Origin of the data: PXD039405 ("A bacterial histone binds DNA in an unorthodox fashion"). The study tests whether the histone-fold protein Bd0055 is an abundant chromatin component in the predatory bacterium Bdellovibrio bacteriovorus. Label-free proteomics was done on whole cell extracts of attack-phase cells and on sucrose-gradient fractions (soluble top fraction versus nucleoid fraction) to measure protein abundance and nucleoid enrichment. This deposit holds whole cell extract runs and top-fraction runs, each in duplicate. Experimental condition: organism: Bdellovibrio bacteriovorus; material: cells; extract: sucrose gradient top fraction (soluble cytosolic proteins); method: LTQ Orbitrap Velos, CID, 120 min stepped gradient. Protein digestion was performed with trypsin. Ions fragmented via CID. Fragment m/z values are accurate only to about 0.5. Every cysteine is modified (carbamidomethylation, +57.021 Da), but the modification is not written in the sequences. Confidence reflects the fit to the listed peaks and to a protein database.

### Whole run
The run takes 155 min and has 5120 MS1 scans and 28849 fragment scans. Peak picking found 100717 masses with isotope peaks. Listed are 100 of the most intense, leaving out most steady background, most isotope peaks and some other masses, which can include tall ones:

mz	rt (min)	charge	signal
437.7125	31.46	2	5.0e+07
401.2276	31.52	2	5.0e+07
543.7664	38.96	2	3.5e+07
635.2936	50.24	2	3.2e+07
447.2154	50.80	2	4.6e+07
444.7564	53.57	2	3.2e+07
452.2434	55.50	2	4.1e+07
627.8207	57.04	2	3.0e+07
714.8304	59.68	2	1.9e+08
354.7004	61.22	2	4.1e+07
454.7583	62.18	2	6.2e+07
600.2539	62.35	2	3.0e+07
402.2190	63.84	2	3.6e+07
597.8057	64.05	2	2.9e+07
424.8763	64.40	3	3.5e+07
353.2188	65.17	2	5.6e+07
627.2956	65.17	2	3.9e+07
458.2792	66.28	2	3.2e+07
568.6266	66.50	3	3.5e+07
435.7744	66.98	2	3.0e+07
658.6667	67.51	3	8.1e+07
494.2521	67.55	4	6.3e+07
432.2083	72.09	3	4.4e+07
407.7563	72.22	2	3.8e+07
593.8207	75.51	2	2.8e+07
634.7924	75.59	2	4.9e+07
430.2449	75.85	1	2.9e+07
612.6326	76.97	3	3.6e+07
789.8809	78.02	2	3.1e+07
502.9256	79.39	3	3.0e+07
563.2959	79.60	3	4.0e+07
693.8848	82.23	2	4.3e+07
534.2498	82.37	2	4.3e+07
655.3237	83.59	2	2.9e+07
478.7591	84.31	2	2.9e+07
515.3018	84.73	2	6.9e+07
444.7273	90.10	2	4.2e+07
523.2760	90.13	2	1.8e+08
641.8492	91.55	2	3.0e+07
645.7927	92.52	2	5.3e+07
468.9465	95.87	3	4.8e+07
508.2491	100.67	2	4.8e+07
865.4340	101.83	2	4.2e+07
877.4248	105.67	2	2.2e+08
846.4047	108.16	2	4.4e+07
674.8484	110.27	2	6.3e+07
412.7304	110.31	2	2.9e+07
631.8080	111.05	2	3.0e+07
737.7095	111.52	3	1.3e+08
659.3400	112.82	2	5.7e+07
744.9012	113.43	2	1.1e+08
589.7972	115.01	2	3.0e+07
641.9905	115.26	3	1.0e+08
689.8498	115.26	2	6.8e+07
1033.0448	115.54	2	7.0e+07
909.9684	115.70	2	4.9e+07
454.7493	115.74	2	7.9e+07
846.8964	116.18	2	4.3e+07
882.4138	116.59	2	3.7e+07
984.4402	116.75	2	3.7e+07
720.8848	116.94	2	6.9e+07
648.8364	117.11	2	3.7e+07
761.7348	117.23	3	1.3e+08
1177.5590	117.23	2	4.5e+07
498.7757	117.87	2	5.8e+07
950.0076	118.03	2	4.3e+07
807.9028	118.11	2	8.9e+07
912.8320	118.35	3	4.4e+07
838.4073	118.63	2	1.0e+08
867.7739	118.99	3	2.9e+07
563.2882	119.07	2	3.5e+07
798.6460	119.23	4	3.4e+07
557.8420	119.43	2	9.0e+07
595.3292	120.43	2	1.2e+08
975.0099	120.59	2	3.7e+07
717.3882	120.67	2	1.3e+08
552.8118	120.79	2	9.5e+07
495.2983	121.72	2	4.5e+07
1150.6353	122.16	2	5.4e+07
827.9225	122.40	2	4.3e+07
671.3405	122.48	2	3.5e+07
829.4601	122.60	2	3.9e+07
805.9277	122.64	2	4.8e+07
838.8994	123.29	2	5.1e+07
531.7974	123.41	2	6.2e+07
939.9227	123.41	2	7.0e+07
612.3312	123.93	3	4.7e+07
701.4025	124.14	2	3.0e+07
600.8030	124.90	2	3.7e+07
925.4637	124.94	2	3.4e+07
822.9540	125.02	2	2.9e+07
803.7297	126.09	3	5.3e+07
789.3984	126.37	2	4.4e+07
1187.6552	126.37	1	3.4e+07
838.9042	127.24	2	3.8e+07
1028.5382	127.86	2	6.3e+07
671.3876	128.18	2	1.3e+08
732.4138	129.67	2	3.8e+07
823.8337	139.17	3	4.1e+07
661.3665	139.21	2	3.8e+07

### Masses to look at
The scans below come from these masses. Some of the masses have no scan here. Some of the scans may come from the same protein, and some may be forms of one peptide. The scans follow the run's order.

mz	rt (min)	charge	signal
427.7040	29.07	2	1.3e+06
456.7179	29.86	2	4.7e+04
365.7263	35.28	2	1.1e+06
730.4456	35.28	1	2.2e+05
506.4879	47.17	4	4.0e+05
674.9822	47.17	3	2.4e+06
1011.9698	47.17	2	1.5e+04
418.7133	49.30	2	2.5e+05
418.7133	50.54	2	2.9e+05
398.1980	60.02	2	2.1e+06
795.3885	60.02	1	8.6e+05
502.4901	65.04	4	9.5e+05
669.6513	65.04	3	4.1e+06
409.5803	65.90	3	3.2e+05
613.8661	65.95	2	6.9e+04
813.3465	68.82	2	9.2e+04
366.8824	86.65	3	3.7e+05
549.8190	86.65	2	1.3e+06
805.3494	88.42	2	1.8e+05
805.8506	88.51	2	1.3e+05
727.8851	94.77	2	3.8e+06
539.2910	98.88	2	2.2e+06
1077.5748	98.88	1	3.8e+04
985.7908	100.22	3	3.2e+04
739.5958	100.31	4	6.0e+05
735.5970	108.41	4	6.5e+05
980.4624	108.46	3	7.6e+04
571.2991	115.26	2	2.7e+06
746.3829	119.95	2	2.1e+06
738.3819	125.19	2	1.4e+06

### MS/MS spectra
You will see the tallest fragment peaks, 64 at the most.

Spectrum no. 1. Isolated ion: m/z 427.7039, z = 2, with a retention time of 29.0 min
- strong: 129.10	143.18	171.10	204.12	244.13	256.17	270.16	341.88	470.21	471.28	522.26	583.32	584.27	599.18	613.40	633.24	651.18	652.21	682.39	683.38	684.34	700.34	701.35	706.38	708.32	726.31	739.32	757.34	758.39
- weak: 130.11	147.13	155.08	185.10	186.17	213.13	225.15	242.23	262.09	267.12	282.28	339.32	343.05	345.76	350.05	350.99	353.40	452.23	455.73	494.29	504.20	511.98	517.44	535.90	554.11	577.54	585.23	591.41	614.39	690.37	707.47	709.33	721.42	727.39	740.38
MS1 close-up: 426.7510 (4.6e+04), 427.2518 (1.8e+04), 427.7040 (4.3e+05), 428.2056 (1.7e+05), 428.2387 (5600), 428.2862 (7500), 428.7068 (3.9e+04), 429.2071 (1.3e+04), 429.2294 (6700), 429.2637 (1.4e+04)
Assignment: PGTEHEGK [0.99]
Protein: Superoxide dismutase (B9G79_07175, A0A1Z3N7C8)
Explained peaks:
147.13 y1
204.12 y2
470.21 y4
599.18 y5
700.34 y6
757.34 y7
155.08 b2
256.17 b3
522.26 b5
651.18 b6
708.32 b7
129.10 y1-18
186.17 y2-18
452.23 y4-18
739.32 y7-18
504.20 b5-18
633.24 b6-18
690.37 b7-18
494.29 a5
471.28 y4 isotope
652.21 b6 isotope
701.35 y6 isotope
709.33 b7 isotope
758.39 y7 isotope

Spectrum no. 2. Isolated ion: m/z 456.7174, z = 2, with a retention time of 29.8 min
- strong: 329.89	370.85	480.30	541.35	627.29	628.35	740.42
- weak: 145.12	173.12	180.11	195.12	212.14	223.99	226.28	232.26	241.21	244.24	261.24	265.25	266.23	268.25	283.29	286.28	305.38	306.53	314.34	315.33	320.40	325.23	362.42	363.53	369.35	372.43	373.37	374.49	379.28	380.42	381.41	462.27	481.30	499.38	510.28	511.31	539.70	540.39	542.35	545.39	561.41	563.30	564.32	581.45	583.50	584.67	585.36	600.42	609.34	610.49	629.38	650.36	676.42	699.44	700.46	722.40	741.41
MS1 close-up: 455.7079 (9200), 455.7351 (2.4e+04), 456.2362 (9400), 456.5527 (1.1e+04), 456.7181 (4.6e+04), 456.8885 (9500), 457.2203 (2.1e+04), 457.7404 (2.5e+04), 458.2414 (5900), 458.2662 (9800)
Assignment: TALM[Oxidation]TM[Oxidation]GR [0.50]; or TAIM[Oxidation]TM[Oxidation]GR [0.50]
Leucine and isoleucine cannot be told apart here.
Protein: Valine--tRNA ligase (valS, Q6MQK8)
Explained peaks (best match):
232.26 y2
379.28 y3
480.30 y4
627.29 y5
740.42 y6
370.85 y6(2+)
173.12 b2
286.28 b3
462.27 y4-18
609.34 y5-18
722.40 y6-18
268.25 b3-18
145.12 a2
481.30 y4 isotope
610.49 y5-18 isotope
741.41 y6 isotope

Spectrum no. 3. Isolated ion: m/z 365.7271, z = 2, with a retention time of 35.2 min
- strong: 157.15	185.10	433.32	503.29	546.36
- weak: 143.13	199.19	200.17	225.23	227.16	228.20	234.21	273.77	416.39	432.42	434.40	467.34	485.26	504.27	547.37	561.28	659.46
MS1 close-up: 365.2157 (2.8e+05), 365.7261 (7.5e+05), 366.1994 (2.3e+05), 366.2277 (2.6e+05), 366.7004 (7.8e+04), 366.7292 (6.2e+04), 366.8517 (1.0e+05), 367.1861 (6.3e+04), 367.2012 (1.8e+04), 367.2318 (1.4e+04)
Assignment: ALLAQSK [0.95]
Protein: Valine--tRNA ligase (valS, Q6MQK8)
Explained peaks:
234.21 y2
433.32 y4
546.36 y5
273.77 y5(2+)
185.10 b2
157.15 a2
434.40 y4 isotope
547.37 y5 isotope

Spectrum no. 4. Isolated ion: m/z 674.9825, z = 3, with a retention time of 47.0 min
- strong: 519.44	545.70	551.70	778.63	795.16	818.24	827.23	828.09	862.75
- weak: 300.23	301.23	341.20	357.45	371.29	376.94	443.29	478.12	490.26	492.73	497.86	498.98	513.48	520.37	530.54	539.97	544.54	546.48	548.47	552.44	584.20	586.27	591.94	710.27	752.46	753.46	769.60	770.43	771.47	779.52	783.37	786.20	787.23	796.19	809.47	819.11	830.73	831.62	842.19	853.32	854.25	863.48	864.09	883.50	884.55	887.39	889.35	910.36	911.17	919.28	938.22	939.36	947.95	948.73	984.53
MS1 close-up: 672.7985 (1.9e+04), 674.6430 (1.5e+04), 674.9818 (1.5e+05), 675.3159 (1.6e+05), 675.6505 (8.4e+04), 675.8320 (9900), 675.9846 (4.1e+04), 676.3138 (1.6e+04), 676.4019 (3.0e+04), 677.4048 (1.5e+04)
Assignment: DALAPHM[Oxidation]SAETLEYHHGK [0.99]
Protein: Superoxide dismutase (B9G79_07175, A0A1Z3N7C8)
Explained peaks:
341.20 y3
770.43 y6
883.50 y7
984.53 y8
778.63 y13(2+)
519.44 y13(3+)
827.23 y14(2+)
551.70 y14(3+)
862.75 y15(2+)
300.23 b3
371.29 b4
771.47 y6 isotope
884.55 y7 isotope

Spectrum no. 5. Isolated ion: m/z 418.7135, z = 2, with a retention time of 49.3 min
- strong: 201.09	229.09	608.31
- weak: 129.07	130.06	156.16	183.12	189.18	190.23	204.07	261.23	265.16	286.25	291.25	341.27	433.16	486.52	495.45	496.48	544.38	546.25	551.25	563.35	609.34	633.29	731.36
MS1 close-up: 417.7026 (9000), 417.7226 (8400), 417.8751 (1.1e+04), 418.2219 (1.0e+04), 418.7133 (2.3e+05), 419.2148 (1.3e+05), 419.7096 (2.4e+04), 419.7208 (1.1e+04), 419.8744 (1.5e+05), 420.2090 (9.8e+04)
Assignment: DIGM[Oxidation]LSGK [0.99]
Protein: Valine--tRNA ligase (valS, Q6MQK8)
Explained peaks:
204.07 y2
291.25 y3
551.25 y5
608.31 y6
229.09 b2
433.16 b4
546.25 b5
633.29 b6
201.09 a2
609.34 y6 isotope

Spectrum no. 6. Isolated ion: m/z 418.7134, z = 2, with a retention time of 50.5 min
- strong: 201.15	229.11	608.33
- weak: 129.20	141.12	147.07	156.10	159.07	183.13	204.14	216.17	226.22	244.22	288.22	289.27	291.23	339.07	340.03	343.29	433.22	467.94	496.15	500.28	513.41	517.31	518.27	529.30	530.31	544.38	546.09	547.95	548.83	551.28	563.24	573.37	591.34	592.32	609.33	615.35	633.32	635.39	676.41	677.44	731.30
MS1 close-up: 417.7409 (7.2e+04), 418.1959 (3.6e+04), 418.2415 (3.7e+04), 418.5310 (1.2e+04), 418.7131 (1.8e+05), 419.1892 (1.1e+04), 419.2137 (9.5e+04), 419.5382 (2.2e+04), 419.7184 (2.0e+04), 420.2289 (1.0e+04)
Same precursor as scan 5. The peaks in common include that scan's b2, y3, y5 and y6.
Assignment: DIGM[Oxidation]LSGK [0.99]
Protein: Valine--tRNA ligase (valS, Q6MQK8)
Explained peaks:
291.23 y3
551.28 y5
608.33 y6
229.11 b2
591.34 y6-17
201.15 a2
609.33 y6 isotope

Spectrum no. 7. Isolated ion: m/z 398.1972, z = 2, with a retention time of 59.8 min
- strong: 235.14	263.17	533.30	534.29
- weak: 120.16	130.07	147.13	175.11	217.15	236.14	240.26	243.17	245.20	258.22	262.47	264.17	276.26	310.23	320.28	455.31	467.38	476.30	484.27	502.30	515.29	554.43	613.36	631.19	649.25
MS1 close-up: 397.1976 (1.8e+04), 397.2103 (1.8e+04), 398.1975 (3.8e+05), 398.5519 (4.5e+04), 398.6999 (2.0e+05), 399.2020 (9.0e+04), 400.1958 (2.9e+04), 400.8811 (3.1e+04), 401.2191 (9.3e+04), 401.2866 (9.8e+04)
Assignment: DFGSIEK [0.99]
Protein: Superoxide dismutase (B9G79_07175, A0A1Z3N7C8)
Explained peaks:
147.13 y1
476.30 y4
533.30 y5
263.17 b2
515.29 y5-18
245.20 b2-18
631.19 b6-18
235.14 a2
534.29 y5 isotope

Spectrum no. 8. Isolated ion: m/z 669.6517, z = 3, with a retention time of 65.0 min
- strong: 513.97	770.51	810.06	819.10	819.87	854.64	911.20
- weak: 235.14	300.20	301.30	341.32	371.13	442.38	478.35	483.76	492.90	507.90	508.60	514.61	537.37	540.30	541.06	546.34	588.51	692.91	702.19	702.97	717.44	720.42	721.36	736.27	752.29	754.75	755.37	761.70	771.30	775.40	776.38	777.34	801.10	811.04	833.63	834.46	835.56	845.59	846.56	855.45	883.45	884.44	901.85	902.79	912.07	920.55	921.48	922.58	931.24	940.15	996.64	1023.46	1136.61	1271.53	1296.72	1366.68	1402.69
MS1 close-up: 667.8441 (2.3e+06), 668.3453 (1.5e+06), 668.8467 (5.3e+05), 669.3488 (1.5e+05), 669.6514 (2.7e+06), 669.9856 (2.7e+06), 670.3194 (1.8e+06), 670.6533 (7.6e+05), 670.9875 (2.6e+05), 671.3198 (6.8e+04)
Compared with scan 4, the neutral mass is about 15.99 Da lighter. The peaks in common include scan 4's b3 and b4. Shifted by that mass, divided by the ion's charge: that scan's y13(3+) to 513.97, y14(2+) to 819.10, y14(3+) to 546.34, y15(2+) to 854.64.
Assignment: DALAPHMSAETLEYHHGK [0.99]
Protein: Superoxide dismutase (B9G79_07175, A0A1Z3N7C8)
Explained peaks:
442.38 y7(2+)
492.90 y8(2+)
702.19 y12(2+)
513.97 y13(3+)
819.10 y14(2+)
546.34 y14(3+)
854.64 y15(2+)
911.20 y16(2+)
300.20 b3
371.13 b4
1023.46 b10
931.24 b17(2+)
810.06 y14-18(2+)
540.30 y14-18(3+)
845.59 y15-18(2+)
770.51 y6 or y13(2+)

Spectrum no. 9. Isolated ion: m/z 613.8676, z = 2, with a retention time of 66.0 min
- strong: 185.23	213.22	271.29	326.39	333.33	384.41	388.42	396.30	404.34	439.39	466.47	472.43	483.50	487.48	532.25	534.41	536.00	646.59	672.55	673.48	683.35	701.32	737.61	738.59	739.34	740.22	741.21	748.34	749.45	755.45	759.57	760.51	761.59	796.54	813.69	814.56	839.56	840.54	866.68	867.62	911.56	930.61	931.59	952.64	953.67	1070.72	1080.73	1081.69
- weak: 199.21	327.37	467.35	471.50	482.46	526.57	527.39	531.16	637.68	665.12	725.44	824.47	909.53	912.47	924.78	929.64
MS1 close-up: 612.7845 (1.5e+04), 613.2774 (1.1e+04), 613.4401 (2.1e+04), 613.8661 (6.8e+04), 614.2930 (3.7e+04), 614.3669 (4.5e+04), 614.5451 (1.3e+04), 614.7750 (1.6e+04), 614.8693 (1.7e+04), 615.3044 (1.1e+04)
Assignment: GVGFEHLVLKK [0.99]
Protein: Uncharacterized protein (Bd3529, Q6MHL2)
Explained peaks:
388.42 y3
487.48 y4
737.61 y6
866.68 y7
1070.72 y9
536.00 y9(2+)
839.56 b8
952.64 b9
1080.73 b10
333.33 a4
738.59 y6 isotope
840.54 b8 isotope
867.62 y7 isotope
953.67 b9 isotope
1081.69 b10 isotope

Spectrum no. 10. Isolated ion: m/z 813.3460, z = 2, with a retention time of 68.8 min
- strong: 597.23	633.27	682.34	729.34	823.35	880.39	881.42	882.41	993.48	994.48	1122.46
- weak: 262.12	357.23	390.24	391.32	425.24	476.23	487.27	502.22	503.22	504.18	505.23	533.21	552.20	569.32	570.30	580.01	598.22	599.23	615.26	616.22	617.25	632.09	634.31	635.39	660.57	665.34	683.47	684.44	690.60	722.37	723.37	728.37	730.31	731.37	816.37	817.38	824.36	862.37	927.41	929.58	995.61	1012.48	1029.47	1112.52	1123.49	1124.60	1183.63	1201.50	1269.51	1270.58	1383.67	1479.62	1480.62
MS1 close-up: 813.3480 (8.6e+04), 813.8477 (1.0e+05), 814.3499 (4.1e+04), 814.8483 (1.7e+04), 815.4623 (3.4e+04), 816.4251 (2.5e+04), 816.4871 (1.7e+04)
Assignment: LENM[Oxidation]EIGPEGDM[Oxidation]MK [0.50]; or LENM[Oxidation]EIGPEGDMM[Oxidation]K [0.45]
Same sequence; the site is what is uncertain.
Protein: Valine--tRNA ligase (valS, Q6MQK8)
Explained peaks (best match):
425.24 y3
597.23 y5
823.35 y7
880.39 y8
993.48 y9
1122.46 y10
1269.51 y11
635.39 y11(2+)
1383.67 y12
357.23 b3
504.18 b4
633.27 b5
1029.47 b9
1201.50 b11
1479.62 b13
862.37 y8-18
487.27 b4-17
615.26 b5-18
616.22 b5-17
728.37 b6-18
729.34 b6-17
1012.48 b9-17
1183.63 b11-18
476.23 a4
505.23 b4 isotope
617.25 b5-17 isotope
634.31 b5 isotope
730.31 b6-17 isotope
824.36 y7 isotope
881.42 y8 isotope
994.48 y9 isotope
1123.49 y10 isotope
1480.62 b13 isotope

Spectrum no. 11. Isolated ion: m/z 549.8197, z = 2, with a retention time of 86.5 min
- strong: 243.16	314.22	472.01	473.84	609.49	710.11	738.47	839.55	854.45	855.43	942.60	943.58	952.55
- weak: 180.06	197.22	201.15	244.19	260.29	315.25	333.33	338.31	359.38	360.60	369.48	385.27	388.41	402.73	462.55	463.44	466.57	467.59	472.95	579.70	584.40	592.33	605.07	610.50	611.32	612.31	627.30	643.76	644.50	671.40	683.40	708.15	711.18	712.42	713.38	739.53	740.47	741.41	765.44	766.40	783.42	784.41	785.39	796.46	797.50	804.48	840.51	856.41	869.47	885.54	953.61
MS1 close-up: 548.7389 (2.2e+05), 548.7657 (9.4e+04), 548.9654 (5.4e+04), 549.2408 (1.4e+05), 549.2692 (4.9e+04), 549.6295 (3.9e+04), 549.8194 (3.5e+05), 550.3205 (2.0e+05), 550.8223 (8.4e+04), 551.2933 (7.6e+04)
Against scan 9, the neutral mass is about 128.10 Da lighter. Recurring here: scan 9's b8 and b9. Shifted by that mass: scan 9's y3 to 260.29 (y2 here), y4 to 359.38 (y3 here), y6 to 609.49 (y5 here), y7 to 738.47 (y6 here), y9 to 942.60 (y8 here).
Assignment: GVGFEHLVLK [0.99]
Protein: Uncharacterized protein (Bd3529, Q6MHL2)
Explained peaks:
260.29 y2
359.38 y3
609.49 y5
738.47 y6
885.54 y7
942.60 y8
472.01 y8(2+)
627.30 b6
314.22 b6(2+)
740.47 b7
839.55 b8
952.55 b9
243.16 y2-17
333.33 a4
610.50 y5 isotope
739.53 y6 isotope
741.41 b7 isotope
840.51 b8 isotope
943.58 y8 isotope
953.61 b9 isotope

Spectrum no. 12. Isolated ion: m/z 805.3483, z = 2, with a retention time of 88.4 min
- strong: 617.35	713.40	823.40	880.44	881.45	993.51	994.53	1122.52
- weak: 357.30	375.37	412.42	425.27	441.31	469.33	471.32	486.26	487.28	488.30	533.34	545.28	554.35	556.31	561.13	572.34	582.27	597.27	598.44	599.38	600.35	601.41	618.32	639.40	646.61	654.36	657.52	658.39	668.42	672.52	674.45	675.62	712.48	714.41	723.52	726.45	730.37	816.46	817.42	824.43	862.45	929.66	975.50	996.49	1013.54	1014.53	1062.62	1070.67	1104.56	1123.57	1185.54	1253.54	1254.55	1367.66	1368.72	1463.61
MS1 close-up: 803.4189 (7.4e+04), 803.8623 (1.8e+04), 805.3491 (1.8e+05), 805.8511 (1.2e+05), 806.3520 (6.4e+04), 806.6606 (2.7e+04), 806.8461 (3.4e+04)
Assignment: LENMEIGPEGDM[Oxidation]MK [0.50]; or LENMEIGPEGDMM[Oxidation]K [0.45]
Same sequence; the site is what is uncertain.
Protein: Valine--tRNA ligase (valS, Q6MQK8)
Explained peaks (best match):
425.27 y3
597.27 y5
823.40 y7
412.42 y7(2+)
880.44 y8
993.51 y9
1122.52 y10
1253.54 y11
1367.66 y12
357.30 b3
488.30 b4
617.35 b5
730.37 b6
1013.54 b9
1185.54 b11
1463.61 b13
862.45 y8-18
975.50 y9-18
1104.56 y10-18
599.38 b5-18
600.35 b5-17
712.48 b6-18
713.40 b6-17
598.44 y5 isotope
601.41 b5-17 isotope
618.32 b5 isotope
714.41 b6-17 isotope
824.43 y7 isotope
881.45 y8 isotope
994.53 y9 isotope
1014.53 b9 isotope
1123.57 y10 isotope
1254.55 y11 isotope
1368.72 y12 isotope

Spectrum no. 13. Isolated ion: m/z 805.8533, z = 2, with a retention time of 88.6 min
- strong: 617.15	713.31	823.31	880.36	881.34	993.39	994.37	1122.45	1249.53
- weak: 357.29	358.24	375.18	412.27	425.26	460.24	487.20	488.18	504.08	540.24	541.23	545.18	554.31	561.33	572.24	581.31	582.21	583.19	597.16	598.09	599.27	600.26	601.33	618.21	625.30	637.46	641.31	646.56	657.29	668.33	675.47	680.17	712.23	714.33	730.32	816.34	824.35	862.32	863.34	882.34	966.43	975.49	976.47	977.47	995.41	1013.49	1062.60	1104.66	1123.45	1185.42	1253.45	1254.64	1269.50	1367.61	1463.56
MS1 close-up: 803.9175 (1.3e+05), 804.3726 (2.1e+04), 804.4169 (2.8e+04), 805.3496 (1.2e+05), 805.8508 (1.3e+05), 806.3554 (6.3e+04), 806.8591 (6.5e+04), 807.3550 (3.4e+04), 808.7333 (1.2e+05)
Assignment: LENMEIGPEGDM[Oxidation]MK at M+1 [0.50]; or LENMEIGPEGDMM[Oxidation]K at M+1 [0.45]
Same sequence; the site is what is uncertain.
Protein: Valine--tRNA ligase (valS, Q6MQK8)
Explained peaks (best match):
425.26 y3
540.24 y4
597.16 y5
823.31 y7
412.27 y7(2+)
880.36 y8
993.39 y9
1122.45 y10
1253.45 y11
1367.61 y12
488.18 b4
617.15 b5
730.32 b6
1013.49 b9
1185.42 b11
1463.56 b13
862.32 y8-18
599.27 b5-18
600.26 b5-17
712.23 b6-18
713.31 b6-17
460.24 a4
598.09 y5 isotope
601.33 b5-17 isotope
618.21 b5 isotope
714.33 b6-17 isotope
824.35 y7 isotope
881.34 y8 isotope
994.37 y9 isotope
1123.45 y10 isotope
1254.64 y11 isotope

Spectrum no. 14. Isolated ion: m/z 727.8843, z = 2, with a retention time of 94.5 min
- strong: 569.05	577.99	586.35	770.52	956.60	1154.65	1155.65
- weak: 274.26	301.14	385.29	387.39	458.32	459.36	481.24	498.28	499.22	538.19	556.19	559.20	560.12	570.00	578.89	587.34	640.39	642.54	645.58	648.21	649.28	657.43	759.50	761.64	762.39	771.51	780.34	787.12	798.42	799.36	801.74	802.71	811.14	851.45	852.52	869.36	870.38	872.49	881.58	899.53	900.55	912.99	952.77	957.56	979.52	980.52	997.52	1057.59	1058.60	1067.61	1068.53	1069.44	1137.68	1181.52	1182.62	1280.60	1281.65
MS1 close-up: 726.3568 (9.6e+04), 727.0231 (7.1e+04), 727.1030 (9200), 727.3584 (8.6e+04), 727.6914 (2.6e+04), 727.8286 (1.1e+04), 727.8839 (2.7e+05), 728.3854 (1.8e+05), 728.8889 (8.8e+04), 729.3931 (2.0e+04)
Assignment: GGGEPTGELAQALVR [0.50]; or GGGEPTGELAQAIVR [0.50]
Leucine and isoleucine cannot be told apart here.
Protein: Superoxide dismutase (B9G79_07175, A0A1Z3N7C8)
Explained peaks (best match):
274.26 y2
387.39 y3
458.32 y4
586.35 y5
657.43 y6
770.52 y7
899.53 y8
956.60 y9
1057.59 y10
1154.65 y11
577.99 y11(2+)
499.22 b6
798.42 b9
869.36 b10
997.52 b11
1068.53 b12
1181.52 b13
1280.60 b14
569.05 y11-18(2+)
780.34 b9-18
851.45 b10-18
459.36 y4 isotope
587.34 y5 isotope
771.51 y7 isotope
799.36 b9 isotope
852.52 b10-18 isotope
870.38 b10 isotope
900.55 y8 isotope
957.56 y9 isotope
1058.60 y10 isotope
1069.44 b12 isotope
1155.65 y11 isotope
1182.62 b13 isotope
1281.65 b14 isotope

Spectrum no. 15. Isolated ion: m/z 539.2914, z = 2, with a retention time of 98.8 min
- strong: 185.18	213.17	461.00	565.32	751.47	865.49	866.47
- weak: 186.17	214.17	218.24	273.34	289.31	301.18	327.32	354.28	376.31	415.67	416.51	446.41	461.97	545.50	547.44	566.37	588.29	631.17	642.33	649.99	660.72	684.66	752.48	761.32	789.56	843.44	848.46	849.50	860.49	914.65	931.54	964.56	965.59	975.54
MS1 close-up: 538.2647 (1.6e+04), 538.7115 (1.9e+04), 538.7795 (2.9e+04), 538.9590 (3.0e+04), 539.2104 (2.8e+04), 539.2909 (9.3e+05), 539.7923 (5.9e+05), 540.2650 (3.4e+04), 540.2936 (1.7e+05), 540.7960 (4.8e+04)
Assignment: LVNWEFAAK [0.99]
Protein: Superoxide dismutase (B9G79_07175, A0A1Z3N7C8)
Explained peaks:
218.24 y2
565.32 y5
751.47 y6
865.49 y7
964.56 y8
213.17 b2
327.32 b3
642.33 b5
931.54 b8
848.46 y7-17
185.18 a2
566.37 y5 isotope
752.48 y6 isotope
849.50 y7-17 isotope
866.47 y7 isotope
965.59 y8 isotope

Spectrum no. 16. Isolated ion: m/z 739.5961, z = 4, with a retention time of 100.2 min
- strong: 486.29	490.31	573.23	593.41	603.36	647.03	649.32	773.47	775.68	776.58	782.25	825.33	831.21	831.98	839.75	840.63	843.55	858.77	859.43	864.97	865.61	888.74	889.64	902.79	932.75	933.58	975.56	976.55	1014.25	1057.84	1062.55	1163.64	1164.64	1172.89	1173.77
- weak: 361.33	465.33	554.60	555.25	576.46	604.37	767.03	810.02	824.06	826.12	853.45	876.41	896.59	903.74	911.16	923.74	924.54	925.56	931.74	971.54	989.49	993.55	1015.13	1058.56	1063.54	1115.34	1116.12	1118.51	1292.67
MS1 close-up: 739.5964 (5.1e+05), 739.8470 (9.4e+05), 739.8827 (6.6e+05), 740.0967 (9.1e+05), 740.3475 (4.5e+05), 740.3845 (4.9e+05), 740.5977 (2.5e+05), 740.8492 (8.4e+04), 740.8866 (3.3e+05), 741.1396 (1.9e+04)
Assignment: YSITM[Oxidation]DDSYSVQNFHVQSLTHPNQK [0.99]
Protein: Uncharacterized protein (Bd3529, Q6MHL2)
Explained peaks:
486.29 y4
924.54 y8
576.46 y10(2+)
775.68 y13(2+)
839.75 y14(2+)
932.75 y16(2+)
1014.25 y17(2+)
1057.84 y18(2+)
1115.34 y19(2+)
1172.89 y20(2+)
782.25 y20(3+)
831.21 y21(3+)
864.97 y22(3+)
465.33 b4
1163.64 y20-18(2+)
902.79 b15(2+) or y23(3+)

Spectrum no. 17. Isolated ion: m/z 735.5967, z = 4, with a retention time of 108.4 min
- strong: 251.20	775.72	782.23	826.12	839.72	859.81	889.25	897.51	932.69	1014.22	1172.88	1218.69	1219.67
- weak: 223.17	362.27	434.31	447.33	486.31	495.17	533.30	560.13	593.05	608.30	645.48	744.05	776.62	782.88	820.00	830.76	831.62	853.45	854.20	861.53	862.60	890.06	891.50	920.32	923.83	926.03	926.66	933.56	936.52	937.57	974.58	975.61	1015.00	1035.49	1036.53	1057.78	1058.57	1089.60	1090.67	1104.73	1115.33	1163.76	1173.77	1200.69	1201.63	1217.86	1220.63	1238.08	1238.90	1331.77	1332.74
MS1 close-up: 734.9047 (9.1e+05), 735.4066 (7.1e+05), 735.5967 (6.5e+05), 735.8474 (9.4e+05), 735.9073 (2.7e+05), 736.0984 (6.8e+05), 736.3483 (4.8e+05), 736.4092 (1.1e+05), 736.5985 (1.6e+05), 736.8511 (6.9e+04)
Against scan 16, this peptide measures about 16.00 Da lighter. Shared peaks include scan 16's y13(2+), y14(2+), y16(2+), y17(2+), y18(2+), y19(2+), y20(2+) and y20(3+). Shifted by that mass, divided by the ion's charge: scan 16's y22(3+) to 859.81.
Assignment: YSITMDDSYSVQNFHVQSLTHPNQK [0.99]
Protein: Uncharacterized protein (Bd3529, Q6MHL2)
Explained peaks:
486.31 y4
775.72 y13(2+)
839.72 y14(2+)
932.69 y16(2+)
1014.22 y17(2+)
1057.78 y18(2+)
1115.33 y19(2+)
1172.88 y20(2+)
782.23 y20(3+)
1238.08 y21(2+)
859.81 y22(3+)
897.51 y23(3+)
251.20 b2
1035.49 y9-17
447.33 b4-18
1218.69 b21-18(2+)
223.17 a2
889.25 y15(2+) or b23(3+)
1036.53 y9-17 isotope

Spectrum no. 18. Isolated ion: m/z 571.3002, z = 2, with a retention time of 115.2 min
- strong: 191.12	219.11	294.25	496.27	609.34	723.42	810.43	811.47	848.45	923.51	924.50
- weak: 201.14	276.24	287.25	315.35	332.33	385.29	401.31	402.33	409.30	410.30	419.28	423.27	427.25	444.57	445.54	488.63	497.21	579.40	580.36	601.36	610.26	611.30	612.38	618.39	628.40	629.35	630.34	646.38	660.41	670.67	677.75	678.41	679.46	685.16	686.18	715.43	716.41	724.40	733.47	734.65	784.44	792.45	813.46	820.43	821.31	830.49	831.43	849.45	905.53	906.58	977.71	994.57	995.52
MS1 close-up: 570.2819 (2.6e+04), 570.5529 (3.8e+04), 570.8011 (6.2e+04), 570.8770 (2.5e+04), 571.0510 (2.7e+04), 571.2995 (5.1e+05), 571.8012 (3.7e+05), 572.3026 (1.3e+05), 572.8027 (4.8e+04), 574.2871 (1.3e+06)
Assignment: FALSNLSDFK [0.99]
Protein: Valine--tRNA ligase (valS, Q6MQK8)
Explained peaks:
294.25 y2
409.30 y3
496.27 y4
609.34 y5
723.42 y6
810.43 y7
923.51 y8
994.57 y9
219.11 b2
332.33 b3
419.28 b4
646.38 b6
733.47 b7
848.45 b8
995.52 b9
792.45 y7-18
905.53 y8-18
201.14 b2-18
401.31 b4-18
628.40 b6-18
629.35 b6-17
715.43 b7-18
830.49 b8-18
191.12 a2
410.30 y3 isotope
497.21 y4 isotope
610.26 y5 isotope
630.34 b6-17 isotope
724.40 y6 isotope
811.47 y7 isotope
849.45 b8 isotope
924.50 y8 isotope

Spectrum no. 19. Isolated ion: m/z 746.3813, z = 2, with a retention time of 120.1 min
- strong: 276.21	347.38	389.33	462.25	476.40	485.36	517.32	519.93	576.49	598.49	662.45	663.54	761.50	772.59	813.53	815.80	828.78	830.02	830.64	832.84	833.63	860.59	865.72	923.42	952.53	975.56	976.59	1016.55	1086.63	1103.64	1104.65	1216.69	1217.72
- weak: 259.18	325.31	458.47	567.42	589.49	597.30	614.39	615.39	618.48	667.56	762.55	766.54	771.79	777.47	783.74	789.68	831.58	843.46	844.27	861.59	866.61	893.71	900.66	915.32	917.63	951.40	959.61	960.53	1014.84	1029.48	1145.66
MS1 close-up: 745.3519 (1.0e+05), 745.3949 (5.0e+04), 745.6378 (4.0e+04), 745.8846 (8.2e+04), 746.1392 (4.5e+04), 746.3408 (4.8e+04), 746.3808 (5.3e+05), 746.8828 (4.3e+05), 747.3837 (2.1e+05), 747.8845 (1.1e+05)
Assignment: M[Oxidation]QLQDVVWESLK [0.99]
Protein: Uncharacterized protein (Bd3529, Q6MHL2)
Explained peaks:
347.38 y3
476.40 y4
662.45 y5
761.50 y6
860.59 y7
975.56 y8
1103.64 y9
1216.69 y10
276.21 b2
389.33 b3
517.32 b4
830.64 b7
1016.55 b8
1145.66 b9
458.47 y4-18
843.46 y7-17
1086.63 y9-17
259.18 b2-17
614.39 b5-18
615.39 b5-17
813.53 b7-17
663.54 y5 isotope
762.55 y6 isotope
831.58 b7 isotope
861.59 y7 isotope
976.59 y8 isotope
1104.65 y9 isotope
1217.72 y10 isotope

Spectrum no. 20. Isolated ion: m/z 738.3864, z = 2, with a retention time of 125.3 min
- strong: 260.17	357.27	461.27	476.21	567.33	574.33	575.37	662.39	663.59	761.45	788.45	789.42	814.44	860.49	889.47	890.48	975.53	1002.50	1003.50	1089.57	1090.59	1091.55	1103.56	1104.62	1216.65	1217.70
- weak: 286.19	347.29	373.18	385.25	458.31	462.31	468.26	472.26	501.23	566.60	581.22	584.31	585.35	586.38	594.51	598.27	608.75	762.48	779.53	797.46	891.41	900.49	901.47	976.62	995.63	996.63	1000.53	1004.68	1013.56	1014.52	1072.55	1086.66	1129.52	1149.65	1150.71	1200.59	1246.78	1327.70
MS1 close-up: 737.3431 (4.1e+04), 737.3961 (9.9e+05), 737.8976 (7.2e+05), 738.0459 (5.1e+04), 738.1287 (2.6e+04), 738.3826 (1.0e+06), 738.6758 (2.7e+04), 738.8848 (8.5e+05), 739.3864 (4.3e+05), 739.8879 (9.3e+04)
Against scan 19, the neutral mass is about 15.99 Da lighter. Shared peaks include scan 19's y3, y4, y5, y6, y7, y8, y9 and y10. Shifted by that mass: that scan's b3 to 373.18, b4 to 501.23, b7 to 814.44, b8 to 1000.53, b9 to 1129.52.
Assignment: MQLQDVVWESLK [0.99]
Protein: Uncharacterized protein (Bd3529, Q6MHL2)
Explained peaks:
347.29 y3
476.21 y4
662.39 y5
761.45 y6
860.49 y7
975.53 y8
1103.56 y9
1216.65 y10
373.18 b3
501.23 b4
814.44 b7
1000.53 b8
1129.52 b9
458.31 y4-18
1327.70 y11-17
598.27 b5-18
797.46 b7-17
260.17 y2 or b2
762.48 y6 isotope
976.62 y8 isotope
1104.62 y9 isotope
1217.70 y10 isotope

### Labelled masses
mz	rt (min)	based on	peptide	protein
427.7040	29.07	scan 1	PGTEHEGK	Superoxide dismutase (A0A1Z3N7C8)
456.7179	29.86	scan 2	TALM[Oxidation]TM[Oxidation]GR (I or L uncertain)	valS
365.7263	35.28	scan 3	ALLAQSK	valS
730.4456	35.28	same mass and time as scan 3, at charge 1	ALLAQSK	valS
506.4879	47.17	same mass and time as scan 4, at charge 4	DALAPHM[Oxidation]SAETLEYHHGK	Superoxide dismutase (A0A1Z3N7C8)
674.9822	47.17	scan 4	DALAPHM[Oxidation]SAETLEYHHGK	Superoxide dismutase (A0A1Z3N7C8)
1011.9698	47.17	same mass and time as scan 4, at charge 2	DALAPHM[Oxidation]SAETLEYHHGK	Superoxide dismutase (A0A1Z3N7C8)
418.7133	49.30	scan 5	DIGM[Oxidation]LSGK	valS
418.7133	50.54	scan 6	DIGM[Oxidation]LSGK	valS
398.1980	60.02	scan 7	DFGSIEK	Superoxide dismutase (A0A1Z3N7C8)
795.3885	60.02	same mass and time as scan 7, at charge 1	DFGSIEK	Superoxide dismutase (A0A1Z3N7C8)
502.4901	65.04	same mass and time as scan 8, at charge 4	DALAPHMSAETLEYHHGK	Superoxide dismutase (A0A1Z3N7C8)
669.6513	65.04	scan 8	DALAPHMSAETLEYHHGK	Superoxide dismutase (A0A1Z3N7C8)
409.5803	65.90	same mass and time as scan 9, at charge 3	GVGFEHLVLKK	Uncharacterized protein (Q6MHL2)
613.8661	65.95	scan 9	GVGFEHLVLKK	Uncharacterized protein (Q6MHL2)
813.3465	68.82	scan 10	LENM[Oxidation]EIGPEGDM[Oxidation]MK (site uncertain)	valS
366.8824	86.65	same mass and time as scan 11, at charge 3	GVGFEHLVLK	Uncharacterized protein (Q6MHL2)
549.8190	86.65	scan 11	GVGFEHLVLK	Uncharacterized protein (Q6MHL2)
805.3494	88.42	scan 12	LENMEIGPEGDM[Oxidation]MK (site uncertain)	valS
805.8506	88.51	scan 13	LENMEIGPEGDM[Oxidation]MK at M+1 (site uncertain)	valS
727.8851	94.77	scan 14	GGGEPTGELAQALVR (I or L uncertain)	Superoxide dismutase (A0A1Z3N7C8)
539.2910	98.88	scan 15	LVNWEFAAK	Superoxide dismutase (A0A1Z3N7C8)
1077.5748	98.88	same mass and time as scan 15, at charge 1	LVNWEFAAK	Superoxide dismutase (A0A1Z3N7C8)
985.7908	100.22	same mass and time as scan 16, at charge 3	YSITM[Oxidation]DDSYSVQNFHVQSLTHPNQK	Uncharacterized protein (Q6MHL2)
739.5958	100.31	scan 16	YSITM[Oxidation]DDSYSVQNFHVQSLTHPNQK	Uncharacterized protein (Q6MHL2)
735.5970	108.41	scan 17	YSITMDDSYSVQNFHVQSLTHPNQK	Uncharacterized protein (Q6MHL2)
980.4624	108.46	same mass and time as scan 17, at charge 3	YSITMDDSYSVQNFHVQSLTHPNQK	Uncharacterized protein (Q6MHL2)
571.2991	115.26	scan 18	FALSNLSDFK	valS
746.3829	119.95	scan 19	M[Oxidation]QLQDVVWESLK	Uncharacterized protein (Q6MHL2)
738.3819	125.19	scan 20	MQLQDVVWESLK	Uncharacterized protein (Q6MHL2)

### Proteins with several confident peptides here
- Scans 1, 4, 7, 8, 14 and 15: 5 peptides of Superoxide dismutase (B9G79_07175, A0A1Z3N7C8). These scans cover residues 13-30, 44-51, 85-106 and 181-189 of its 193 residues.
- Scans 2, 3, 5, 6, 10, 12, 13 and 18: 5 peptides of Valine--tRNA ligase (valS, Q6MQK8). These scans cover residues 587-596, 784-805, 847-854 and 874-880 of its 894 residues.
- Scans 9, 11, 16, 17, 19 and 20: 4 peptides of Uncharacterized protein (Bd3529, Q6MHL2). These scans cover residues 1-23 and 48-72 of its 178 residues.